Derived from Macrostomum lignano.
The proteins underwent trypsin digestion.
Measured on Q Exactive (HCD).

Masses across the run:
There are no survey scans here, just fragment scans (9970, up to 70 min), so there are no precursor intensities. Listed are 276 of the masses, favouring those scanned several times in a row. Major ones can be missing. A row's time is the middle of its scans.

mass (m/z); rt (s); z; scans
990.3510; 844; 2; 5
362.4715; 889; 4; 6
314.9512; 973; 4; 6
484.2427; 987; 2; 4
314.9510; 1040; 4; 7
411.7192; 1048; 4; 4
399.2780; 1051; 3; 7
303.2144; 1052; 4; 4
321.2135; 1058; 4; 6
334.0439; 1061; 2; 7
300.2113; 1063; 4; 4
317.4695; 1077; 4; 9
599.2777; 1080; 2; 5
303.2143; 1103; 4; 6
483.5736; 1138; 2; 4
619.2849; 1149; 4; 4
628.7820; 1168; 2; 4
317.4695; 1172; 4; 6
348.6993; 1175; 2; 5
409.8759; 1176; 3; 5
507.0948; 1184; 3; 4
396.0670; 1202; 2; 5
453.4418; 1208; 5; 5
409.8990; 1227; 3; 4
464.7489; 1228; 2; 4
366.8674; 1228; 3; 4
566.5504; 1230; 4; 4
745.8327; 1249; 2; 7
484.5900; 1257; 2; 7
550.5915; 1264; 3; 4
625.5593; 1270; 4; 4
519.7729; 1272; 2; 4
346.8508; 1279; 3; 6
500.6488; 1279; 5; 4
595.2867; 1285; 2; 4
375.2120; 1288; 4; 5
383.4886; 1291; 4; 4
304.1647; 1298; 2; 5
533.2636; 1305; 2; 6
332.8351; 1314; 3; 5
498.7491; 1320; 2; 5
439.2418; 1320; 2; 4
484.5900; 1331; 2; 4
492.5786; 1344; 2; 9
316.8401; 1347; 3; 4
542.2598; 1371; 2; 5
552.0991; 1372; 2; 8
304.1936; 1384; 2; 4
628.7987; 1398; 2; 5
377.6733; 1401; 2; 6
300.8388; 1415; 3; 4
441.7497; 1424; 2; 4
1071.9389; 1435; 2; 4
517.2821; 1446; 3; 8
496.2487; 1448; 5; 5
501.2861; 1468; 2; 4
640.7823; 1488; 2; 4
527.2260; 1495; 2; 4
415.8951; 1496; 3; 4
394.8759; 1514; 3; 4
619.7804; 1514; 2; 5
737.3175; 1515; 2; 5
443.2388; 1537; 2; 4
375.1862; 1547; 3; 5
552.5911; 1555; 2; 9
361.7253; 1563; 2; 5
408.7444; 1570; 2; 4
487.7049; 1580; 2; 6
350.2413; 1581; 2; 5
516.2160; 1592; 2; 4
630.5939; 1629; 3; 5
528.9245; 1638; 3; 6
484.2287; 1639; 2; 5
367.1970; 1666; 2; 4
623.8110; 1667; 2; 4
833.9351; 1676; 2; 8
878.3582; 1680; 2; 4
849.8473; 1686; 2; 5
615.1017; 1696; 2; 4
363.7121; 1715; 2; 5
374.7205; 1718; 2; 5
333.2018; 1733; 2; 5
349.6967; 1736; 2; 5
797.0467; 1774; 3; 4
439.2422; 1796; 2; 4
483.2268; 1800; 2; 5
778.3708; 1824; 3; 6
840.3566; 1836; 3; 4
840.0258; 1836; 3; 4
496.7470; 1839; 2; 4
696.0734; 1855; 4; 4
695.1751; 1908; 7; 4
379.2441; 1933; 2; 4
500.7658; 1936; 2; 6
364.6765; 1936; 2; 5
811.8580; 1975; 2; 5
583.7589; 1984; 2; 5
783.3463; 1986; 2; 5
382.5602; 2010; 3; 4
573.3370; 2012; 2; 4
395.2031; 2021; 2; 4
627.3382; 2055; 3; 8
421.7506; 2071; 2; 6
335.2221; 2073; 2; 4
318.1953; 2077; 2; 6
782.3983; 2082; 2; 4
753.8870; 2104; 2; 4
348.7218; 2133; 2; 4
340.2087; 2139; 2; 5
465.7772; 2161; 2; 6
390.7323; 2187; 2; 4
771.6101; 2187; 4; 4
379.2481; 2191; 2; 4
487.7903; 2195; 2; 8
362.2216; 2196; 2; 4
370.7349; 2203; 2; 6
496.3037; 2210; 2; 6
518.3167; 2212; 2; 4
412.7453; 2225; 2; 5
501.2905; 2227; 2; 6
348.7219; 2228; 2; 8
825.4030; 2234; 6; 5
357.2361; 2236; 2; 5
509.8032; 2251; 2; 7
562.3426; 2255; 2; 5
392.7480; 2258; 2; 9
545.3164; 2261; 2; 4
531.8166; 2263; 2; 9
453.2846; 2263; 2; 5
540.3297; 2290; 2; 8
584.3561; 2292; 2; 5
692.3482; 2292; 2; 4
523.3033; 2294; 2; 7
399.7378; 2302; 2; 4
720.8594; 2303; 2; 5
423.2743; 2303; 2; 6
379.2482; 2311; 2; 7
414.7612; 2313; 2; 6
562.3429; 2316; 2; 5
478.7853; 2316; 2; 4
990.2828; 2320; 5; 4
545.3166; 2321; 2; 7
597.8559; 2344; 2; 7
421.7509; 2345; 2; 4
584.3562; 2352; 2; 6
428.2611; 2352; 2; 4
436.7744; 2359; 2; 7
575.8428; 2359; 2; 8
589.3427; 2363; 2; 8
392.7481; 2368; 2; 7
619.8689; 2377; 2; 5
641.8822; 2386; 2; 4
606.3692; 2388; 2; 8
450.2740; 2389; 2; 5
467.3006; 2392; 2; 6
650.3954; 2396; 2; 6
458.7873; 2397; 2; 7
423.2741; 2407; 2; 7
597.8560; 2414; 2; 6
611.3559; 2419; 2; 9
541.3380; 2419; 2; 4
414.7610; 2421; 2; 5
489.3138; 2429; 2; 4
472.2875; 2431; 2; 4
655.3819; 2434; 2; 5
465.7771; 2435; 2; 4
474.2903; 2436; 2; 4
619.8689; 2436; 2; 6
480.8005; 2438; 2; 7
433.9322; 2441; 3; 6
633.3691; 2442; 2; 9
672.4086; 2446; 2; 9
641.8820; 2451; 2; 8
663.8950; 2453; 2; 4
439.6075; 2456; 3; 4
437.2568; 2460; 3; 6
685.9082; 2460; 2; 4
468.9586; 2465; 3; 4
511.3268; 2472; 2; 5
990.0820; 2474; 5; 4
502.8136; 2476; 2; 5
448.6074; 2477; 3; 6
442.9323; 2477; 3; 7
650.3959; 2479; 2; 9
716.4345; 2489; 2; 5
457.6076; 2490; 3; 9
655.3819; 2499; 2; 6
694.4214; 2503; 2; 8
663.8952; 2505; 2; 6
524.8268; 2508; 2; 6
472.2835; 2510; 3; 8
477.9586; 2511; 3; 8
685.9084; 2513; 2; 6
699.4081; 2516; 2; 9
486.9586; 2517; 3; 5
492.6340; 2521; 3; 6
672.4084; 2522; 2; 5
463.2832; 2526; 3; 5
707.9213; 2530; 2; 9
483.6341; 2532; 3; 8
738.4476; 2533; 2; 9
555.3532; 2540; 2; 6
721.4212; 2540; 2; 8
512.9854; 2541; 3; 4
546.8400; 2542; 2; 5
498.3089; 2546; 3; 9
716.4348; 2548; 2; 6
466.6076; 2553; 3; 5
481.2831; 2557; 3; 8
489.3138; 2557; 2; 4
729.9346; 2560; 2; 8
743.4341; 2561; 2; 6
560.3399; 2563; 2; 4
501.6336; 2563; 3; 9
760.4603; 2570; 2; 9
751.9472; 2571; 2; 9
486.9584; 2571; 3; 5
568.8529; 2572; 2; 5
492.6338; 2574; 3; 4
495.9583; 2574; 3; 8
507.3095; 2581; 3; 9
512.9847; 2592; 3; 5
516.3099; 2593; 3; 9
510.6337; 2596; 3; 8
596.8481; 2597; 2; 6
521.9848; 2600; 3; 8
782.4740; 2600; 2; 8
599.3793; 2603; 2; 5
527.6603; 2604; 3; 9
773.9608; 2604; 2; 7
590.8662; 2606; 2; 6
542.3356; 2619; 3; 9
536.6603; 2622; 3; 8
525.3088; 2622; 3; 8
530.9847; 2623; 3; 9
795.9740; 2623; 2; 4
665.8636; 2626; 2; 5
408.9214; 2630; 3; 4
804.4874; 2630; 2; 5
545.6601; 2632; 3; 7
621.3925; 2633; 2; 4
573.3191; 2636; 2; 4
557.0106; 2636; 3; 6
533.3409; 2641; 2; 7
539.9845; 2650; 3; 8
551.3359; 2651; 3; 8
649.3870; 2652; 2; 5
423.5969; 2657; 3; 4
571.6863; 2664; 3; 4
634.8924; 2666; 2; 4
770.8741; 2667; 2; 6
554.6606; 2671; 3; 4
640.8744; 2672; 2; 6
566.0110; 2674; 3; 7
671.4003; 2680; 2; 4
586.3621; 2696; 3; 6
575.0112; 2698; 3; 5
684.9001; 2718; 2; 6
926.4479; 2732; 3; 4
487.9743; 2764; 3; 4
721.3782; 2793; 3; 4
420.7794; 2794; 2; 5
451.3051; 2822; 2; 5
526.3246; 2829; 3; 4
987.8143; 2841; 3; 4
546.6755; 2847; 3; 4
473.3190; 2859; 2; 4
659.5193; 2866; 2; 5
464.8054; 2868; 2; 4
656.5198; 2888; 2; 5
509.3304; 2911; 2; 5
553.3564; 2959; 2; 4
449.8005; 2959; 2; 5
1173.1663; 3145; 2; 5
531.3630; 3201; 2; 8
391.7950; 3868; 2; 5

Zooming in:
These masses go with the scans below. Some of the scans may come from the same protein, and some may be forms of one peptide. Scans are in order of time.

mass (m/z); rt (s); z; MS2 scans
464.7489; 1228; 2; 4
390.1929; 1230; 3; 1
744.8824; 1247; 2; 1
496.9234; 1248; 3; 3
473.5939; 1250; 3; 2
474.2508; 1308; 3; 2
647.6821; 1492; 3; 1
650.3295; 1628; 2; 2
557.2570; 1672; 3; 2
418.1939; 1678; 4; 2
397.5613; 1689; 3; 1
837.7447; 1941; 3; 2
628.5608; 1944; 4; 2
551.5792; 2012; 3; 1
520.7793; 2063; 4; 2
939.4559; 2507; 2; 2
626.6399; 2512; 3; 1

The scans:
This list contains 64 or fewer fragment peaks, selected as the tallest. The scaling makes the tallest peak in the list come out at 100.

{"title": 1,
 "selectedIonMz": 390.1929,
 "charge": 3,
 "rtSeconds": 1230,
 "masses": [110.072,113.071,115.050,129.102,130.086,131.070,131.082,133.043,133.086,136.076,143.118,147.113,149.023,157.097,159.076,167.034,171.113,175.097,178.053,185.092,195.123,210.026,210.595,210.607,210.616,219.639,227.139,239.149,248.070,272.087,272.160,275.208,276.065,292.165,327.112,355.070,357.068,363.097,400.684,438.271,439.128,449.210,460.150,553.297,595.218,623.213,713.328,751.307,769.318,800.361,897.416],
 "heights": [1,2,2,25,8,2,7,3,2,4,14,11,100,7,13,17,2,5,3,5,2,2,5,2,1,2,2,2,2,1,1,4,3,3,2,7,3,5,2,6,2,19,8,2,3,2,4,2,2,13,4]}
Assignments: 147.113 -> y1 +K; 275.208 -> y2 +K; 438.271 -> y3 +Y; 219.639 -> y3++; 553.297 -> y4 +D; 713.328 -> y5 +C(cam); 800.361 -> y6 +S; 400.684 -> y6++; 897.416 -> y7 +P; 449.210 -> y7++; 159.076 -> b2 +TG; 272.160 -> b3 +L; 129.102 -> y1-H2O; 130.086 -> y1-NH3; 131.082 -> a2; 363.097 -> internal SC(cam)D; 439.128 -> internal C(cam)DY; 460.150 -> internal PSC(cam)D; 623.213 -> internal PSC(cam)DY; 751.307 -> internal PSC(cam)DYK; 133.043 -> C(cam) immonium; 136.076 -> Y immonium
Best candidate: TGLPSC(cam)DYKK, 0.99
From: VWFA domain-containing protein (A0A1I8G8D6)

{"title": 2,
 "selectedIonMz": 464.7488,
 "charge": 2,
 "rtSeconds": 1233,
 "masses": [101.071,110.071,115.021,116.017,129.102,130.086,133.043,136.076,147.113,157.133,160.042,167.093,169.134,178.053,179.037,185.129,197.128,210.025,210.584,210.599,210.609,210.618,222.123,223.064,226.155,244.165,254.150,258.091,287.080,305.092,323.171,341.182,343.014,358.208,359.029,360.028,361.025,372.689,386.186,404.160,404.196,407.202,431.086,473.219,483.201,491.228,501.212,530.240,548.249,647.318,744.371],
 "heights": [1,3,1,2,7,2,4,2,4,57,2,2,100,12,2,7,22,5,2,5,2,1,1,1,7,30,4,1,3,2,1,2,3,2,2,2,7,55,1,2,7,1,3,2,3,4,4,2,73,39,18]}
Assignments: 147.113 -> y1 +K; 244.165 -> y2 +P; 404.196 -> y3 +C(cam); 491.228 -> y4 +S; 548.249 -> y5 +G; 647.318 -> y6 +V; 744.371 -> y7 +P; 372.689 -> y7++; 185.129 -> b2 +AI; 129.102 -> y1-H2O; 130.086 -> y1-NH3; 226.155 -> y2-H2O; 386.186 -> y3-H2O; 473.219 -> y4-H2O; 530.240 -> y5-H2O; 157.133 -> a2; 169.134 -> internal PV-CO; 197.128 -> internal PV; 254.150 -> internal PVG; 258.091 -> internal C(cam)P; 287.080 -> internal GSC(cam)-H2O; 305.092 -> internal GSC(cam); 341.182 -> internal PVGS; 404.160 -> internal VGSC(cam); 501.212 -> internal PVGSC(cam); 133.043 -> C(cam) immonium
Best candidate: AIPVGSC(cam)PK, 0.99
From: VWFA domain-containing protein (A0A1I8G8D6)

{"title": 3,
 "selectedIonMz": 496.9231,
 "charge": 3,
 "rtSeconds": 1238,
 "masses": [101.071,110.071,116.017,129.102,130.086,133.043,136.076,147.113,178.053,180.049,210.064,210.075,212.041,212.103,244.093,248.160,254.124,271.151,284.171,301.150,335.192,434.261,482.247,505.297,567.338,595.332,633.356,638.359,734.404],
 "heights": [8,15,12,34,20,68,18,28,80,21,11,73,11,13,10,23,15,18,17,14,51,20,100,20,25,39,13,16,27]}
Assignments: 147.113 -> y1 +K; 248.160 -> y2 +T; 335.192 -> y3 +S; 434.261 -> y4 +V; 505.297 -> y5 +A; 633.356 -> y6 +Q; 734.404 -> y7 +T; 271.151 -> b2 +NR; 482.247 -> b4 +PN; 595.332 -> b5 +I; 129.102 -> y1-H2O; 130.086 -> y1-NH3; 254.124 -> b2-NH3; 567.338 -> a5; 212.103 -> internal PN; 301.150 -> internal TQA; 101.071 -> Q immonium; 133.043 -> C(cam) immonium
Best candidate: NRPNIC(cam)TQAVSTK, 0.99
From: VWFA domain-containing protein (A0A1I8G8D6)

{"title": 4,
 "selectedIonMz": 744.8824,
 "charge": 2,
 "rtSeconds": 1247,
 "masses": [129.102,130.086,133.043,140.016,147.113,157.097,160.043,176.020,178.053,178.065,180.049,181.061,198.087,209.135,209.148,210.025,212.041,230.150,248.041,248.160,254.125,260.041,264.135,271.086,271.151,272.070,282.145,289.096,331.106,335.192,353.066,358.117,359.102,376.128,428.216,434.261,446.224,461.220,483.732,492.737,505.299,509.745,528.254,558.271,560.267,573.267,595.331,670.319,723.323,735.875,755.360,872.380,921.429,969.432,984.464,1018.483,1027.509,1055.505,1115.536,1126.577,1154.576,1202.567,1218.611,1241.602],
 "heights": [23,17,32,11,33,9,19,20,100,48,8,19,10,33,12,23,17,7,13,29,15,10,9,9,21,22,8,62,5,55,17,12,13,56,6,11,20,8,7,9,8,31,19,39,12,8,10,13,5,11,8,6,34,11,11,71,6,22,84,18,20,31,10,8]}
The same neutral mass as scan 3, at another charge and at about the same time. The peaks in common include scan 3's b2, b5, y1, y2, y3, y4 and y5.
Assignments: 147.113 -> y1 +K; 248.160 -> y2 +T; 335.192 -> y3 +S; 434.261 -> y4 +V; 505.299 -> y5 +A; 1218.611 -> y11; 271.151 -> b2 +NR; 595.331 -> b5 +PNI; 755.360 -> b6 +C(cam); 984.464 -> b8 +TQ; 492.737 -> b8++; 1055.505 -> b9 +A; 528.254 -> b9++; 1154.576 -> b10 +V; 1241.602 -> b11 +S; 129.102 -> y1-H2O; 130.086 -> y1-NH3; 230.150 -> y2-H2O; 254.125 -> b2-NH3; 483.732 -> b8-H2O++; 1027.509 -> a9; 1126.577 -> a10; 735.875 -> prec-H2O++; 133.043 -> C(cam) immonium
Best candidate: NRPNIC(cam)TQAVSTK, 0.99
From: VWFA domain-containing protein (A0A1I8G8D6)
Further peaks fit a co-eluting peptide: C(cam)QSPPPTYNPSDK, 2+, precursor 745.83. Ions: 289.096 -> b2; 376.128 -> b3; 446.224 -> y4; 560.267 -> y5; 921.429 -> y8; 1018.483 -> y9; 1115.536 -> y10; 1202.567 -> y11

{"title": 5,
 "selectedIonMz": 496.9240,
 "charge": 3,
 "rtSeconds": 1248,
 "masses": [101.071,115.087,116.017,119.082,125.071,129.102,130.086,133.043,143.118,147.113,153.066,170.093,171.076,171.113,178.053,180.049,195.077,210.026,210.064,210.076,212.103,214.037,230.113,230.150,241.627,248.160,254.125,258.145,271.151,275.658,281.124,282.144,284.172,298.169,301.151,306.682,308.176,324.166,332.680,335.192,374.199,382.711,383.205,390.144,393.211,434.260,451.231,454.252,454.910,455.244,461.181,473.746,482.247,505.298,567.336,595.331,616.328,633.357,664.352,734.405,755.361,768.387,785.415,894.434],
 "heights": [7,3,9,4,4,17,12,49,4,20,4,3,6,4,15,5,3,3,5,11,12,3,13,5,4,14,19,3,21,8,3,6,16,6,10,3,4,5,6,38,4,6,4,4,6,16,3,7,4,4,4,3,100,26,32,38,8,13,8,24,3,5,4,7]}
The same neutral mass as scan 4, at another charge and at about the same time. The peaks in common include scan 4's b2, b5, b6, y1, y2, y3, y4 and y5.
Assignments: 147.113 -> y1 +K; 248.160 -> y2 +T; 335.192 -> y3 +S; 434.260 -> y4 +V; 505.298 -> y5 +A; 633.357 -> y6 +Q; 734.405 -> y7 +T; 894.434 -> y8 +C(cam); 271.151 -> b2 +NR; 482.247 -> b4 +PN; 241.627 -> b4++; 595.331 -> b5 +I; 298.169 -> b5++; 755.361 -> b6 +C(cam); 129.102 -> y1-H2O; 130.086 -> y1-NH3; 230.150 -> y2-H2O; 616.328 -> y6-NH3; 308.176 -> y6-H2O++; 254.125 -> b2-NH3; 454.252 -> a4; 567.336 -> a5; 143.118 -> internal AV-CO; 171.113 -> internal AV; 212.103 -> internal PN; 230.113 -> internal TQ; 258.145 -> internal AVS; 301.151 -> internal TQA; 390.144 -> internal C(cam)TQ; 461.181 -> internal C(cam)TQA; 101.071 -> Q immonium; 133.043 -> C(cam) immonium
Best candidate: NRPNIC(cam)TQAVSTK, 0.99
From: VWFA domain-containing protein (A0A1I8G8D6)

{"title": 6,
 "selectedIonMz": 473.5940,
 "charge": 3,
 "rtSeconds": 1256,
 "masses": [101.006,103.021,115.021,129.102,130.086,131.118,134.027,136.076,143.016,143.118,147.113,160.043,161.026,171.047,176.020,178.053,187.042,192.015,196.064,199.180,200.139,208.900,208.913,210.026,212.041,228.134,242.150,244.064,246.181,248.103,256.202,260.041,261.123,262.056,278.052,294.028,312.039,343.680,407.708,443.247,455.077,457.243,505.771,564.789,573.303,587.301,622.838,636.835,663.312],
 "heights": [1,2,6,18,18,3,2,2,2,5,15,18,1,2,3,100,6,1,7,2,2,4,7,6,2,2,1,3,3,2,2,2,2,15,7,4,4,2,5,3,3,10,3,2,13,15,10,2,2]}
Assignments: 147.113 -> y1 +K; 246.181 -> y2 +V; 343.680 -> b5++; 407.708 -> b6++ +Q; 457.243 -> b7++ +V; 505.771 -> b8++ +P; 587.301 -> b9++ +Y; 636.835 -> b10++ +V; 129.102 -> y1-H2O; 130.086 -> y1-NH3; 136.076 -> Y immonium
Best candidate: RNVC(cam)RQVPYVK, 0.90
From: VWFA domain-containing protein (A0A1I8G8D6)

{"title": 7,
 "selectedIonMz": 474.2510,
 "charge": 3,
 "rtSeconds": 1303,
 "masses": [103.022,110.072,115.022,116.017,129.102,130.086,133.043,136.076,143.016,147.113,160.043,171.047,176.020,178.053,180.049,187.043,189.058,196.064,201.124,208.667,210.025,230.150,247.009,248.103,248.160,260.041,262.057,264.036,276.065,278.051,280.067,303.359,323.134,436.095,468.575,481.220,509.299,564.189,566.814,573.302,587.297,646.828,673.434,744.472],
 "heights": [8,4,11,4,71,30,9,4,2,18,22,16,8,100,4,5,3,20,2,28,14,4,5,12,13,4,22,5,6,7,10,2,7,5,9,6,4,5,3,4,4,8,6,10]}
Assignments: 147.113 -> y1 +K; 248.160 -> y2 +T; 673.434 -> y6; 744.472 -> y7 +A; 509.299 -> y9++ +C(cam)L; 566.814 -> y10++ +D; 646.828 -> y11++ +C(cam); 564.189 -> b4; 481.220 -> b8++; 587.297 -> b10++ +IV; 129.102 -> y1-H2O; 130.086 -> y1-NH3; 230.150 -> y2-H2O; 468.575 -> prec-NH3+++; 436.095 -> internal C(cam)DC(cam); 133.043 -> C(cam) immonium
Best candidate: KC(cam)DC(cam)LAGRIVTK, 0.99
From: VWFA domain-containing protein (A0A1I8G8D6)

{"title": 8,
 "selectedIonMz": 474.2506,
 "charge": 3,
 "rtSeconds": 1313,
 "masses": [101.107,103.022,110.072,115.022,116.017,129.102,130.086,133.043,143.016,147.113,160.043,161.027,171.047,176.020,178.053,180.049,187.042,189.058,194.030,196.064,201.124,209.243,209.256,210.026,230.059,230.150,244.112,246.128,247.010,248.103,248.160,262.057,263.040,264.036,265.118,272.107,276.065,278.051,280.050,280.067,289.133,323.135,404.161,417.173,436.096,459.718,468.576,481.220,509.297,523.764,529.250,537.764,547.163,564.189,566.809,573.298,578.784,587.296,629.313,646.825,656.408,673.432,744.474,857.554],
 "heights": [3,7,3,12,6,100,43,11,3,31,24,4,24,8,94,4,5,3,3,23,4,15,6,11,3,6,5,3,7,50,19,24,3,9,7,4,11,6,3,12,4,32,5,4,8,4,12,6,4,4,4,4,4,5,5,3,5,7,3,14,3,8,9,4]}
The same precursor as scan 7 and at about the same time. Shared peaks include scan 7's b10++, y1, y2, y6, y7, y9++, y10++ and y11++.
Assignments: 147.113 -> y1 +K; 248.160 -> y2 +T; 673.432 -> y6; 744.474 -> y7 +A; 857.554 -> y8 +L; 509.297 -> y9++ +C(cam); 566.809 -> y10++ +D; 646.825 -> y11++ +C(cam); 289.133 -> b2 +KC(cam); 404.161 -> b3 +D; 564.189 -> b4 +C(cam); 481.220 -> b8++; 537.764 -> b9++ +I; 587.296 -> b10++ +V; 129.102 -> y1-H2O; 130.086 -> y1-NH3; 230.150 -> y2-H2O; 656.408 -> y6-NH3; 272.107 -> b2-NH3; 547.163 -> b4-NH3; 529.250 -> b9-NH3++; 578.784 -> b10-NH3++; 629.313 -> b11-NH3++; 101.107 -> a1; 468.576 -> prec-NH3+++; 436.096 -> internal C(cam)DC(cam); 133.043 -> C(cam) immonium
Best candidate: KC(cam)DC(cam)LAGRIVTK, 0.99
From: VWFA domain-containing protein (A0A1I8G8D6)

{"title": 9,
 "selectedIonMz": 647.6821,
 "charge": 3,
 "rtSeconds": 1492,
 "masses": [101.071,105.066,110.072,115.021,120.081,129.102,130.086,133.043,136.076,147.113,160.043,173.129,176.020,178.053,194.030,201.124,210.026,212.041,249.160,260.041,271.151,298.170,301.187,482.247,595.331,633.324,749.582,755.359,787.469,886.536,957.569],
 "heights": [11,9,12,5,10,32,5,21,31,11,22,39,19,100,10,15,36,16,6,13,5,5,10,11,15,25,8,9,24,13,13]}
Against scan 4, this peptide measures about 452.27 Da heavier. Recurring here: scan 4's b2, b5, b6 and y1. Moved by the same mass: scan 4's y3 to 787.469 (y7 here), y4 to 886.536 (y8 here), y5 to 957.569 (y9 here).
Assignments: 147.113 -> y1 +K; 301.187 -> y3 +GP; 787.469 -> y7; 886.536 -> y8 +V; 957.569 -> y9 +A; 271.151 -> b2 +NR; 482.247 -> b4 +PN; 595.331 -> b5 +I; 298.170 -> b5++; 755.359 -> b6 +C(cam); 129.102 -> y1-H2O; 130.086 -> y1-NH3; 101.071 -> Q immonium; 133.043 -> C(cam) immonium
Best candidate: NRPNIC(cam)TQAVSTK(cam)LGPK, 0.70
From: VWFA domain-containing protein (A0A1I8G8D6), if the peptide is right

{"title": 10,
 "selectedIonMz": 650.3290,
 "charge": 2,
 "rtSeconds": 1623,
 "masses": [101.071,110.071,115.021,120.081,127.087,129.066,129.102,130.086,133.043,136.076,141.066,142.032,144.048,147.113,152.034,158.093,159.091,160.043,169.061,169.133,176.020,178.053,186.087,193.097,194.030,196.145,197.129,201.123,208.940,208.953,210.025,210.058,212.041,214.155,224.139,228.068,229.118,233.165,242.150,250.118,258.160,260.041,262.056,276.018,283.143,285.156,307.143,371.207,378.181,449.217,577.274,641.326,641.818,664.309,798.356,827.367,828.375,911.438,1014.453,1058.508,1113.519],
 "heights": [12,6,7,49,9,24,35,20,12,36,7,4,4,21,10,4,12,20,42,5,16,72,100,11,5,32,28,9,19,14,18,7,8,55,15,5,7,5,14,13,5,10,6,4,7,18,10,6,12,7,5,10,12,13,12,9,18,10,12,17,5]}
Assignments: 147.113 -> y1 +K; 307.143 -> y2 +C(cam); 798.356 -> y6; 911.438 -> y7 +I; 1058.508 -> y8 +F; 242.150 -> b2 +QI; 577.274 -> b9++; 129.102 -> y1-H2O; 130.086 -> y1-NH3; 224.139 -> b2-H2O; 371.207 -> b3-H2O; 101.071 -> a1; 214.155 -> a2; 641.326 -> prec-H2O++; 641.818 -> prec-NH3++; 120.081 -> F immonium; 133.043 -> C(cam) immonium; 136.076 -> Y immonium
Best candidate: QIFIGRDYC(cam)K, 0.85
From: VWFA domain-containing protein (A0A1I8G8D6)
Further peaks fit a co-eluting peptide: GQVWYSQAC(cam)AK, 2+, precursor 649.30. Ions: 186.087 -> b2; 285.156 -> b3; 378.181 -> y3; 449.217 -> y4; 664.309 -> y6; 827.367 -> y7

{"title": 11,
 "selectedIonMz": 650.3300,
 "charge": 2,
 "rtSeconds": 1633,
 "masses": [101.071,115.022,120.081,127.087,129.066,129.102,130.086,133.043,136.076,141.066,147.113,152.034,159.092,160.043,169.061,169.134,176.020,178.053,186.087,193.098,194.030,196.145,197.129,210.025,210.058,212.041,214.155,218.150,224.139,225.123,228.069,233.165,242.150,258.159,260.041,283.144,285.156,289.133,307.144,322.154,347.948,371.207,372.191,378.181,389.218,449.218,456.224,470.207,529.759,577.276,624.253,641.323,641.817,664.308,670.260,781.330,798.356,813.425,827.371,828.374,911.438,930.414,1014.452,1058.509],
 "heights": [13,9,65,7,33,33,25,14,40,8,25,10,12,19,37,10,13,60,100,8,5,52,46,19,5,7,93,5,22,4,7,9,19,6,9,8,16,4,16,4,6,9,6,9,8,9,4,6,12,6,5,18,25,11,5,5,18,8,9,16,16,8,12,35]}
Same precursor as scan 10 and at about the same time. Shared peaks include scan 10's b2, b9++, y1, y2, y6, y7 and y8.
Assignments: 147.113 -> y1 +K; 307.144 -> y2 +C(cam); 470.207 -> y3 +Y; 798.356 -> y6 +GRD; 911.438 -> y7 +I; 456.224 -> y7++; 1058.509 -> y8 +F; 529.759 -> y8++; 242.150 -> b2 +QI; 389.218 -> b3 +F; 577.276 -> b9++; 129.102 -> y1-H2O; 130.086 -> y1-NH3; 289.133 -> y2-H2O; 781.330 -> y6-NH3; 224.139 -> b2-H2O; 225.123 -> b2-NH3; 371.207 -> b3-H2O; 372.191 -> b3-NH3; 813.425 -> b7-NH3; 101.071 -> a1; 214.155 -> a2; 641.323 -> prec-H2O++; 641.817 -> prec-NH3++; 120.081 -> F immonium; 133.043 -> C(cam) immonium; 136.076 -> Y immonium
Best candidate: QIFIGRDYC(cam)K, 0.90
From: VWFA domain-containing protein (A0A1I8G8D6)
Further peaks fit a co-eluting peptide: GQVWYSQAC(cam)AK, 2+, precursor 649.30. Ions: 186.087 -> b2; 218.150 -> y2; 285.156 -> b3; 378.181 -> y3; 449.218 -> y4; 664.308 -> y6; 827.371 -> y7

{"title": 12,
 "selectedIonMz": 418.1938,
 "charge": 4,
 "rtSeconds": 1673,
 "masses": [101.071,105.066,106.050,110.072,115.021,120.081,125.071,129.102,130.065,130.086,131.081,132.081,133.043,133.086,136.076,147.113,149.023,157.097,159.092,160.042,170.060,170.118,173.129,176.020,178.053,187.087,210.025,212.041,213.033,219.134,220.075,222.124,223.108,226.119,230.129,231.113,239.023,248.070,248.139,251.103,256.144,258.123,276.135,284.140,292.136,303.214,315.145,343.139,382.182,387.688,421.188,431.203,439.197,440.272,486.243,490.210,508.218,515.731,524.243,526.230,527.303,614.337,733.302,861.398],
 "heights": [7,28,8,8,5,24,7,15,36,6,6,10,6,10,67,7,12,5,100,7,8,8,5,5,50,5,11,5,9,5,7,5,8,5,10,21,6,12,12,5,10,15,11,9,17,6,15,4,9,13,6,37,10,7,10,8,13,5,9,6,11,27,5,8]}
Assignments: 147.113 -> y1 +K; 303.214 -> y2 +R; 440.272 -> y3 +H; 527.303 -> y4 +S; 614.337 -> y5 +S; 387.688 -> y6++ +C(cam); 861.398 -> y7 +S; 431.203 -> y7++; 524.243 -> y8++ +W; 382.182 -> y9+++ +P; 276.135 -> b2 +QF; 439.197 -> b3 +Y; 526.230 -> b4 +S; 129.102 -> y1-H2O; 130.086 -> y1-NH3; 515.731 -> y8-NH3++; 258.123 -> b2-H2O; 421.188 -> b3-H2O; 508.218 -> b4-H2O; 101.071 -> a1; 248.139 -> a2; 220.075 -> internal SC(cam)-CO; 223.108 -> internal YS-CO; 248.070 -> internal SC(cam); 251.103 -> internal YS; 256.144 -> internal PW-CO; 284.140 -> internal PW; 110.072 -> H immonium; 120.081 -> F immonium; 133.043 -> C(cam) immonium; 136.076 -> Y immonium; 159.092 -> W immonium
Best candidate: QFYSPWSC(cam)SSHRK, 0.99
From: VWFA domain-containing protein (A0A1I8G8D6)

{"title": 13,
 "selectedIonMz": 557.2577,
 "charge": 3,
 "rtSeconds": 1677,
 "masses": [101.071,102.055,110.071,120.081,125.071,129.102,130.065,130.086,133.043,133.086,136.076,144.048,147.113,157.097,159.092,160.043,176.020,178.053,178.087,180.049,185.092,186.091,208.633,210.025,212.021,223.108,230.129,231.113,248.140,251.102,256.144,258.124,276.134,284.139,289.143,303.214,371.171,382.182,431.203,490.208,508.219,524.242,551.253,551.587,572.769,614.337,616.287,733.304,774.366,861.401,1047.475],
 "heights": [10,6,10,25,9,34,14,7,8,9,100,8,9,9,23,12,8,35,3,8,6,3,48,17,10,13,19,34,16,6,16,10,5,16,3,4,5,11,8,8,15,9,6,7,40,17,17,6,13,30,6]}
The same neutral mass as scan 12, in a different charge state and at about the same time. Shared peaks include that scan's b2, y1, y2, y5, y7, y7++ and y8++.
Assignments: 147.113 -> y1 +K; 303.214 -> y2 +R; 614.337 -> y5 +SSH; 774.366 -> y6 +C(cam); 861.401 -> y7 +S; 431.203 -> y7++; 1047.475 -> y8 +W; 524.242 -> y8++; 572.769 -> y9++ +P; 616.287 -> y10++ +S; 276.134 -> b2 +QF; 129.102 -> y1-H2O; 130.086 -> y1-NH3; 258.124 -> b2-H2O; 508.219 -> b4-H2O; 101.071 -> a1; 248.140 -> a2; 551.253 -> prec-H2O+++; 157.097 -> internal SP-CO; 185.092 -> internal SP; 223.108 -> internal YS-CO; 251.102 -> internal YS; 256.144 -> internal PW-CO; 284.139 -> internal PW; 371.171 -> internal SPW; 110.071 -> H immonium; 120.081 -> F immonium; 133.043 -> C(cam) immonium; 136.076 -> Y immonium; 159.092 -> W immonium; 551.587 -> prec-H2O+++ iso1
Best candidate: QFYSPWSC(cam)SSHRK, 0.99
From: VWFA domain-containing protein (A0A1I8G8D6)

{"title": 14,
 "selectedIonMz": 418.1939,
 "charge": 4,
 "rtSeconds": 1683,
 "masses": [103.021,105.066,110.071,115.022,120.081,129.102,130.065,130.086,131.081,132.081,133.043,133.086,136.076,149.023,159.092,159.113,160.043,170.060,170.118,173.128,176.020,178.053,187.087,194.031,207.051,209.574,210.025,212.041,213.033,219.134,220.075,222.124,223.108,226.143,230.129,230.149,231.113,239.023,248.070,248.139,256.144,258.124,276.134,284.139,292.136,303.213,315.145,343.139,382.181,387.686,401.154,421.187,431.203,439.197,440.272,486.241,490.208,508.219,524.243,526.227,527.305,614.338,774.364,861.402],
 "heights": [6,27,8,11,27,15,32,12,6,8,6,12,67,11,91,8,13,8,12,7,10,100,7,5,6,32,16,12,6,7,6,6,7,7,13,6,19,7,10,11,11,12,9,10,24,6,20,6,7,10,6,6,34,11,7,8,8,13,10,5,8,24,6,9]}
The same precursor as scan 12 and at about the same time. Recurring here: that scan's y3, y4, y5, y6++, y7, y7++, y8++ and y9+++.
Assignments: 303.213 -> y2 +RK; 440.272 -> y3 +H; 527.305 -> y4 +S; 614.338 -> y5 +S; 774.364 -> y6 +C(cam); 387.686 -> y6++; 861.402 -> y7 +S; 431.203 -> y7++; 524.243 -> y8++ +W; 382.181 -> y9+++ +P; 276.134 -> b2 +QF; 439.197 -> b3 +Y; 526.227 -> b4 +S; 129.102 -> y1-H2O; 130.086 -> y1-NH3; 258.124 -> b2-H2O; 421.187 -> b3-H2O; 508.219 -> b4-H2O; 248.139 -> a2; 220.075 -> internal SC(cam)-CO; 248.070 -> internal SC(cam); 256.144 -> internal PW-CO; 284.139 -> internal PW; 110.071 -> H immonium; 120.081 -> F immonium; 133.043 -> C(cam) immonium; 136.076 -> Y immonium; 159.092 -> W immonium
Best candidate: QFYSPWSC(cam)SSHRK, 0.99
From: VWFA domain-containing protein (A0A1I8G8D6)

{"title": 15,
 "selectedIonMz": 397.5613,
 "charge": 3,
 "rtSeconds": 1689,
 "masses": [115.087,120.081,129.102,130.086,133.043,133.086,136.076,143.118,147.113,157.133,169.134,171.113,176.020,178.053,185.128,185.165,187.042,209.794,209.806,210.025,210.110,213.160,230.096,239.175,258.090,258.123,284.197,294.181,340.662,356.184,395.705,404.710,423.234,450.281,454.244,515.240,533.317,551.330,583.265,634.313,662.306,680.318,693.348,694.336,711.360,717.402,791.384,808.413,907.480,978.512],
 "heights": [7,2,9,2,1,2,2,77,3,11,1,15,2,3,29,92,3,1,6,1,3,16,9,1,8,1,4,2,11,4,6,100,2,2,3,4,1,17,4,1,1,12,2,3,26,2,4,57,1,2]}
Assignments: 147.113 -> y1 +K; 294.181 -> y2 +F; 450.281 -> y3 +R; 551.330 -> y4 +T; 711.360 -> y5 +C(cam); 356.184 -> y5++; 808.413 -> y6 +P; 404.710 -> y6++; 907.480 -> y7 +V; 454.244 -> y7++; 978.512 -> y8 +A; 213.160 -> b2 +VI; 284.197 -> b3 +A; 129.102 -> y1-H2O; 130.086 -> y1-NH3; 533.317 -> y4-H2O; 693.348 -> y5-H2O; 694.336 -> y5-NH3; 791.384 -> y6-NH3; 395.705 -> y6-H2O++; 185.165 -> a2; 143.118 -> internal AV-CO; 157.133 -> internal IA-CO; 171.113 -> internal AV; 185.128 -> internal IA; 230.096 -> internal PC(cam)-CO; 258.090 -> internal PC(cam); 515.240 -> internal PC(cam)TR; 662.306 -> internal PC(cam)TRF; 120.081 -> F immonium; 133.043 -> C(cam) immonium
Best candidate: VIAVPC(cam)TRFK, 0.99
From: VWFA domain-containing protein (A0A1I8G8D6)

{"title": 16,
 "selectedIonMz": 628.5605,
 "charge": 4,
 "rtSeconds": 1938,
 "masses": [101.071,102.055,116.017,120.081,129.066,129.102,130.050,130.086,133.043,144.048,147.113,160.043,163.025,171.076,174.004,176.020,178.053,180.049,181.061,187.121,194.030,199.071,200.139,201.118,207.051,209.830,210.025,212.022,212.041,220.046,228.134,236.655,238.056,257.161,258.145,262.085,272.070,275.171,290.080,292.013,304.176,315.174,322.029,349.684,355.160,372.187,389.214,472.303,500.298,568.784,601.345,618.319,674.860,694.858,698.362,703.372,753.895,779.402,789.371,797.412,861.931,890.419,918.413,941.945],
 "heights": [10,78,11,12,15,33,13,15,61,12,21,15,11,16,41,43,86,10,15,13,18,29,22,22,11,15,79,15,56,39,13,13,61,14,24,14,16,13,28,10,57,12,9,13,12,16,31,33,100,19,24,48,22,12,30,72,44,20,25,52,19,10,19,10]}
Assignments: 147.113 -> y1 +K; 275.171 -> y2 +Q; 389.214 -> y3 +N; 568.784 -> y9++; 618.319 -> y10++ +V; 674.860 -> y11++ +L; 703.372 -> y12++ +G; 753.895 -> y13++ +T; 797.412 -> y14++ +S; 861.931 -> y15++ +E; 941.945 -> y16++ +C(cam); 304.176 -> b2 +RF; 201.118 -> b3++ +P; 500.298 -> b4 +V; 315.174 -> b5++ +E; 789.371 -> b6 +C(cam); 918.413 -> b7 +E; 129.102 -> y1-H2O; 130.086 -> y1-NH3; 257.161 -> y2-H2O; 258.145 -> y2-NH3; 372.187 -> y3-NH3; 694.858 -> y12-NH3++; 472.303 -> a4; 890.419 -> a7; 101.071 -> Q immonium; 102.055 -> E immonium; 120.081 -> F immonium; 133.043 -> C(cam) immonium
Best candidate: RFPVEC(cam)ESTGLVFRGNC(cam)INQK, 0.99
From: VWFA domain-containing protein (A0A1I8G8D6)

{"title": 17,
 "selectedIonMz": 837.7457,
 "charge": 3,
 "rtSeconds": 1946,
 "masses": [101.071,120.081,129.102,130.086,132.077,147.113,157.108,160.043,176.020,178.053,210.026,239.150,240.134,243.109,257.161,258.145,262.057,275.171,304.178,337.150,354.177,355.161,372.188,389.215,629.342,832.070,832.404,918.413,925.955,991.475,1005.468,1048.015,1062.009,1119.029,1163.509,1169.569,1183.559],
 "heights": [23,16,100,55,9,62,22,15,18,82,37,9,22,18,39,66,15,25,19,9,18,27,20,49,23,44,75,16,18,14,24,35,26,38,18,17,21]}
Same neutral mass as scan 16, in a different charge state and at about the same time. The peaks in common include that scan's b2, b7, y1, y2 and y3.
Assignments: 147.113 -> y1 +K; 275.171 -> y2 +Q; 389.215 -> y3 +N; 304.178 -> b2 +RF; 629.342 -> b5 +PVE; 918.413 -> b7 +C(cam)E; 1163.509 -> b10 +STG; 1005.468 -> b17++; 1062.009 -> b18++ +I; 1119.029 -> b19++ +N; 129.102 -> y1-H2O; 130.086 -> y1-NH3; 257.161 -> y2-H2O; 258.145 -> y2-NH3; 372.188 -> y3-NH3; 832.070 -> prec-NH3+++; 243.109 -> internal NQ; 101.071 -> Q immonium; 120.081 -> F immonium; 832.404 -> prec-NH3+++ iso1
Best candidate: RFPVEC(cam)ESTGLVFRGNC(cam)INQK, 0.90
From: VWFA domain-containing protein (A0A1I8G8D6)

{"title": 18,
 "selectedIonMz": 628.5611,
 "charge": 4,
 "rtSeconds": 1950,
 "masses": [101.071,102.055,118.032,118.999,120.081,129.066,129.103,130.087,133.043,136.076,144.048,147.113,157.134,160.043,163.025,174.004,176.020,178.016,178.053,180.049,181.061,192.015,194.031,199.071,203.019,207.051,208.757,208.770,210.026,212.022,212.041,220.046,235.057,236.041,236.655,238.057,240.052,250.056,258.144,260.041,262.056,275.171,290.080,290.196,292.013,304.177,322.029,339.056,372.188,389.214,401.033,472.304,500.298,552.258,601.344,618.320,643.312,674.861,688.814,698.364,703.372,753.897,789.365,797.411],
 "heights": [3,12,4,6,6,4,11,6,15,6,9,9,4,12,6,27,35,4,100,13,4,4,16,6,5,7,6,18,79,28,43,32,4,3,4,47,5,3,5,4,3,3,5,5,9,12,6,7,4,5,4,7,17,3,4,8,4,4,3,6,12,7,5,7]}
Same neutral mass as scan 17, at another charge and at about the same time. Shared peaks include that scan's b2, y1, y2 and y3.
Assignments: 147.113 -> y1 +K; 275.171 -> y2 +Q; 389.214 -> y3 +N; 618.320 -> y10++; 674.861 -> y11++ +L; 703.372 -> y12++ +G; 753.897 -> y13++ +T; 797.411 -> y14++ +S; 304.177 -> b2 +RF; 500.298 -> b4 +PV; 789.365 -> b6 +EC(cam); 129.103 -> y1-H2O; 130.087 -> y1-NH3; 258.144 -> y2-NH3; 372.188 -> y3-NH3; 472.304 -> a4; 101.071 -> Q immonium; 102.055 -> E immonium; 120.081 -> F immonium; 133.043 -> C(cam) immonium
Best candidate: RFPVEC(cam)ESTGLVFRGNC(cam)INQK, 0.90
From: VWFA domain-containing protein (A0A1I8G8D6)

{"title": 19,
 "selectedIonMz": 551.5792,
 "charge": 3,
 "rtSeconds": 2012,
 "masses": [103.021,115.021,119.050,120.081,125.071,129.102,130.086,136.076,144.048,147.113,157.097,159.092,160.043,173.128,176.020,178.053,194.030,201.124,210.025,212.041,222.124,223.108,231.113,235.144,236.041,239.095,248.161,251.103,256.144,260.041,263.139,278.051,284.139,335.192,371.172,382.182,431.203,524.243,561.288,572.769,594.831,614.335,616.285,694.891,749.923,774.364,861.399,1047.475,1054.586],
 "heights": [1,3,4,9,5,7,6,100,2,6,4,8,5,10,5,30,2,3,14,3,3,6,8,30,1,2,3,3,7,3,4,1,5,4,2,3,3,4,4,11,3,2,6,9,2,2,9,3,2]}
Relative to scan 12, the neutral mass is about 17.03 Da lighter. The peaks in common include that scan's y1, y5, y7, y7++ and y8++.
Assignments: 147.113 -> y1 +K; 614.335 -> y5; 774.364 -> y6 +C(cam); 861.399 -> y7 +S; 431.203 -> y7++; 1047.475 -> y8 +W; 524.243 -> y8++; 572.769 -> y9++ +P; 616.285 -> y10++ +S; 129.102 -> y1-H2O; 130.086 -> y1-NH3; 231.113 -> a2; 223.108 -> internal YS-CO; 251.103 -> internal YS; 256.144 -> internal PW-CO; 284.139 -> internal PW; 371.172 -> internal SPW; 120.081 -> F immonium; 136.076 -> Y immonium; 159.092 -> W immonium
Best candidate: (pyro)-QFYSPWSC(cam)SSHRK, 0.99
From: VWFA domain-containing protein (A0A1I8G8D6)

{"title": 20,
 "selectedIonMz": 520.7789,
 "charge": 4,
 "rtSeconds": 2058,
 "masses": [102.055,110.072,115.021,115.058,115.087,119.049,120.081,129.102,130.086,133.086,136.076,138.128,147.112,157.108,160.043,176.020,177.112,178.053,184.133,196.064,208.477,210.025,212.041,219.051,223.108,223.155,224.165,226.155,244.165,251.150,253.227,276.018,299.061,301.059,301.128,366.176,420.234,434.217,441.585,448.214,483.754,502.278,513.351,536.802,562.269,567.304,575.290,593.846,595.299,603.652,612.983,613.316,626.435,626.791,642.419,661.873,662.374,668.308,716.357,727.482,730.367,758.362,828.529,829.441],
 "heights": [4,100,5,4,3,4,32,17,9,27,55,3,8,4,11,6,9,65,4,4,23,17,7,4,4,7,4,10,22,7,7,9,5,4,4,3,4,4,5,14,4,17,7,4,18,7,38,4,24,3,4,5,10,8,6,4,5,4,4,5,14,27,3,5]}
Assignments: 147.112 -> y1 +K; 244.165 -> y2 +P; 513.351 -> y4 +RI; 626.435 -> y5 +I; 727.482 -> y6 +T; 828.529 -> y7 +T; 536.802 -> y9++ +DE; 661.873 -> y11++ +HL; 441.585 -> y11+++; 595.299 -> b5; 758.362 -> b6 +Y; 448.214 -> b7++ +H; 562.269 -> b9++ +LD; 626.791 -> b10++ +E; 575.290 -> b14+++; 612.983 -> b15+++ +I; 129.102 -> y1-H2O; 130.086 -> y1-NH3; 226.155 -> y2-H2O; 668.308 -> b11-H2O++; 567.304 -> a5; 730.367 -> a6; 223.155 -> internal HL-CO; 251.150 -> internal HL; 301.128 -> internal YH; 366.176 -> internal HLD; 102.055 -> E immonium; 110.072 -> H immonium; 120.081 -> F immonium; 136.076 -> Y immonium; 613.316 -> b15+++ iso1; 662.374 -> y11++ iso1
Best candidate: RGYAFYHLDETTIRIPK, 0.99
From: VWFA domain-containing protein (A0A1I8G8D6)

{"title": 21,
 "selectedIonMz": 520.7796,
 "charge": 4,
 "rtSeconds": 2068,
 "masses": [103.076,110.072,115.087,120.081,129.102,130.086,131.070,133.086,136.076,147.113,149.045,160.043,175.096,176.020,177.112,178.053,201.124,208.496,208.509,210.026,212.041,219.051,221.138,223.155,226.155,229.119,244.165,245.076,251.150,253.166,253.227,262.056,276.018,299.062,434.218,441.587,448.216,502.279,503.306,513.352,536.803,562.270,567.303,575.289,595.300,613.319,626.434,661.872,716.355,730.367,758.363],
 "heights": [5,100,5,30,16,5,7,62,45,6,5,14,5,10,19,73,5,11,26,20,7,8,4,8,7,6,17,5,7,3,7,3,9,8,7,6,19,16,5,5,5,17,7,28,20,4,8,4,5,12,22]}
Same precursor as scan 20 and at about the same time. Shared peaks include scan 20's b14+++, y1, y2, y4, y5, y9++, y11++ and y11+++.
Assignments: 147.113 -> y1 +K; 244.165 -> y2 +P; 513.352 -> y4 +RI; 626.434 -> y5 +I; 536.803 -> y9++; 661.872 -> y11++ +HL; 441.587 -> y11+++; 595.300 -> b5; 758.363 -> b6 +Y; 448.216 -> b7++ +H; 562.270 -> b9++ +LD; 575.289 -> b14+++; 129.102 -> y1-H2O; 130.086 -> y1-NH3; 226.155 -> y2-H2O; 567.303 -> a5; 730.367 -> a6; 201.124 -> internal LD-CO; 223.155 -> internal HL-CO; 229.119 -> internal LD; 245.076 -> internal DE; 251.150 -> internal HL; 110.072 -> H immonium; 120.081 -> F immonium; 136.076 -> Y immonium
Best candidate: RGYAFYHLDETTIRIPK, 0.99
From: VWFA domain-containing protein (A0A1I8G8D6)

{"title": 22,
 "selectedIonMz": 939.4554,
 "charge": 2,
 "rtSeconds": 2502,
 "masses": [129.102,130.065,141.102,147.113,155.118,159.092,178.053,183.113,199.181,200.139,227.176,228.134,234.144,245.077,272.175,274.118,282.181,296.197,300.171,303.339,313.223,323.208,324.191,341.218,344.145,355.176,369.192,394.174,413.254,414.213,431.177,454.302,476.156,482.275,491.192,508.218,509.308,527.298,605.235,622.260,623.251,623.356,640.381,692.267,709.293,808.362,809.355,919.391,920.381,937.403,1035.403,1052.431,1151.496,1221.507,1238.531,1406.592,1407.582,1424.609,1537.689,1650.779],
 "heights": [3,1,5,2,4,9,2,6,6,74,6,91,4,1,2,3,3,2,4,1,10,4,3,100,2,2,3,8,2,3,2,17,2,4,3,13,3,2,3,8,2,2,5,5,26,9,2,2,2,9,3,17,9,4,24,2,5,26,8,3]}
Assignments: 147.113 -> y1 +K; 234.144 -> y2 +S; 394.174 -> y3 +C(cam); 508.218 -> y4 +N; 622.260 -> y5 +N; 709.293 -> y6 +S; 808.362 -> y7 +V; 937.403 -> y8 +E; 1052.431 -> y9 +D; 1151.496 -> y10 +V; 1238.531 -> y11 +S; 1424.609 -> y12 +W; 1537.689 -> y13 +I; 1650.779 -> y14 +L; 228.134 -> b2 +NI; 341.218 -> b3 +L; 454.302 -> b4 +I; 640.381 -> b5 +W; 129.102 -> y1-H2O; 491.192 -> y4-NH3; 605.235 -> y5-NH3; 692.267 -> y6-NH3; 919.391 -> y8-H2O; 920.381 -> y8-NH3; 1035.403 -> y9-NH3; 1221.507 -> y11-NH3; 1406.592 -> y12-H2O; 1407.582 -> y12-NH3; 323.208 -> b3-H2O; 324.191 -> b3-NH3; 623.356 -> b5-NH3; 200.139 -> a2; 313.223 -> a3; 199.181 -> internal IL-CO; 227.176 -> internal IL; 245.077 -> internal DE; 272.175 -> internal IW-CO; 274.118 -> internal WS; 300.171 -> internal IW; 344.145 -> internal VDE; 413.254 -> internal LIW; 431.177 -> internal SVDE; 476.156 -> internal SNNC(cam); 159.092 -> W immonium
Best candidate: NILIWSVDEVSNNC(cam)SK, 0.99
From: VWFA domain-containing protein (A0A1I8G8D6)

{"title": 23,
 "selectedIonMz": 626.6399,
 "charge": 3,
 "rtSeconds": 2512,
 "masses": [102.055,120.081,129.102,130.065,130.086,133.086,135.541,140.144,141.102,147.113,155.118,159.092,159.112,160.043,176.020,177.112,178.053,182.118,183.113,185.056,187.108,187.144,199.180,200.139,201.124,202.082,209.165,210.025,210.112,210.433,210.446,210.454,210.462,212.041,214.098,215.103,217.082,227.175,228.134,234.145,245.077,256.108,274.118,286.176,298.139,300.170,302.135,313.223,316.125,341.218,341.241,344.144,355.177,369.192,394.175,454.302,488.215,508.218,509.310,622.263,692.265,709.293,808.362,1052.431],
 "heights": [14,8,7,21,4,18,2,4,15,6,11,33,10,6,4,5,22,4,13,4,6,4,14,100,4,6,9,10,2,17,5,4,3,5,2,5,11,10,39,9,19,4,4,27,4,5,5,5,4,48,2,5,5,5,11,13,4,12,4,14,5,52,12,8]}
Same neutral mass as scan 22, at another charge and at about the same time. Shared peaks include scan 22's y1, y2, y3, y4, y5, y6, y7 and y9.
Assignments: 147.113 -> y1 +K; 234.145 -> y2 +S; 394.175 -> y3 +C(cam); 508.218 -> y4 +N; 622.263 -> y5 +N; 709.293 -> y6 +S; 808.362 -> y7 +V; 1052.431 -> y9 +DE; 228.134 -> b2 +NI; 341.218 -> b3 +L; 454.302 -> b4 +I; 129.102 -> y1-H2O; 130.086 -> y1-NH3; 692.265 -> y6-NH3; 200.139 -> a2; 313.223 -> a3; 159.112 -> internal SV-CO; 187.108 -> internal SV; 199.180 -> internal IL-CO; 202.082 -> internal SN; 215.103 -> internal VD; 217.082 -> internal DE-CO; 227.175 -> internal IL; 245.077 -> internal DE; 256.108 -> internal WS-H2O; 274.118 -> internal WS; 300.170 -> internal IW; 302.135 -> internal SVD; 316.125 -> internal SNN; 344.144 -> internal VDE; 488.215 -> internal WSVD; 102.055 -> E immonium; 159.092 -> W immonium
Best candidate: NILIWSVDEVSNNC(cam)SK, 0.99
From: VWFA domain-containing protein (A0A1I8G8D6)

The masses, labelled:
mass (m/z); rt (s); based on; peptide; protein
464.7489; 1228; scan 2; AIPVGSC(cam)PK; VWFA domain-containing protein (A0A1I8G8D6)
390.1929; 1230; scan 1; TGLPSC(cam)DYKK; VWFA domain-containing protein (A0A1I8G8D6)
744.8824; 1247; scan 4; NRPNIC(cam)TQAVSTK; VWFA domain-containing protein (A0A1I8G8D6)
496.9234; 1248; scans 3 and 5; NRPNIC(cam)TQAVSTK; VWFA domain-containing protein (A0A1I8G8D6)
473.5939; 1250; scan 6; RNVC(cam)RQVPYVK; VWFA domain-containing protein (A0A1I8G8D6)
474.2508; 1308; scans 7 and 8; KC(cam)DC(cam)LAGRIVTK; VWFA domain-containing protein (A0A1I8G8D6)
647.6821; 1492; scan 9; NRPNIC(cam)TQAVSTK(cam)LGPK (uncertain); VWFA domain-containing protein (A0A1I8G8D6), if the peptide is right
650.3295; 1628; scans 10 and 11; QIFIGRDYC(cam)K; VWFA domain-containing protein (A0A1I8G8D6)
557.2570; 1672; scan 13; QFYSPWSC(cam)SSHRK; VWFA domain-containing protein (A0A1I8G8D6)
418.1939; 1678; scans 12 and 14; QFYSPWSC(cam)SSHRK; VWFA domain-containing protein (A0A1I8G8D6)
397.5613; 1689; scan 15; VIAVPC(cam)TRFK; VWFA domain-containing protein (A0A1I8G8D6)
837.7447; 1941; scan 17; RFPVEC(cam)ESTGLVFRGNC(cam)INQK; VWFA domain-containing protein (A0A1I8G8D6)
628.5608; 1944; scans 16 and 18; RFPVEC(cam)ESTGLVFRGNC(cam)INQK; VWFA domain-containing protein (A0A1I8G8D6)
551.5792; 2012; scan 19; (pyro)-QFYSPWSC(cam)SSHRK; VWFA domain-containing protein (A0A1I8G8D6)
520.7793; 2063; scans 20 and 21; RGYAFYHLDETTIRIPK; VWFA domain-containing protein (A0A1I8G8D6)
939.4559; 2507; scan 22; NILIWSVDEVSNNC(cam)SK; VWFA domain-containing protein (A0A1I8G8D6)
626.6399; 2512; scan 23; NILIWSVDEVSNNC(cam)SK; VWFA domain-containing protein (A0A1I8G8D6)

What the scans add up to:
- Scans 1, 2, 3, 4, 5, 6, 7, 8, 10, 11, 12, 13, 14, 15, 16, 17, 18, 19, 20, 21, 22 and 23: 11 peptides of VWFA domain-containing protein (A0A1I8G8D6). These scans cover residues 500-515, 521-543, 587-598, 609-621, 634-642, 710-729, 783-814 and 889-905 of its 6131 residues. Scan 9 may belong here too.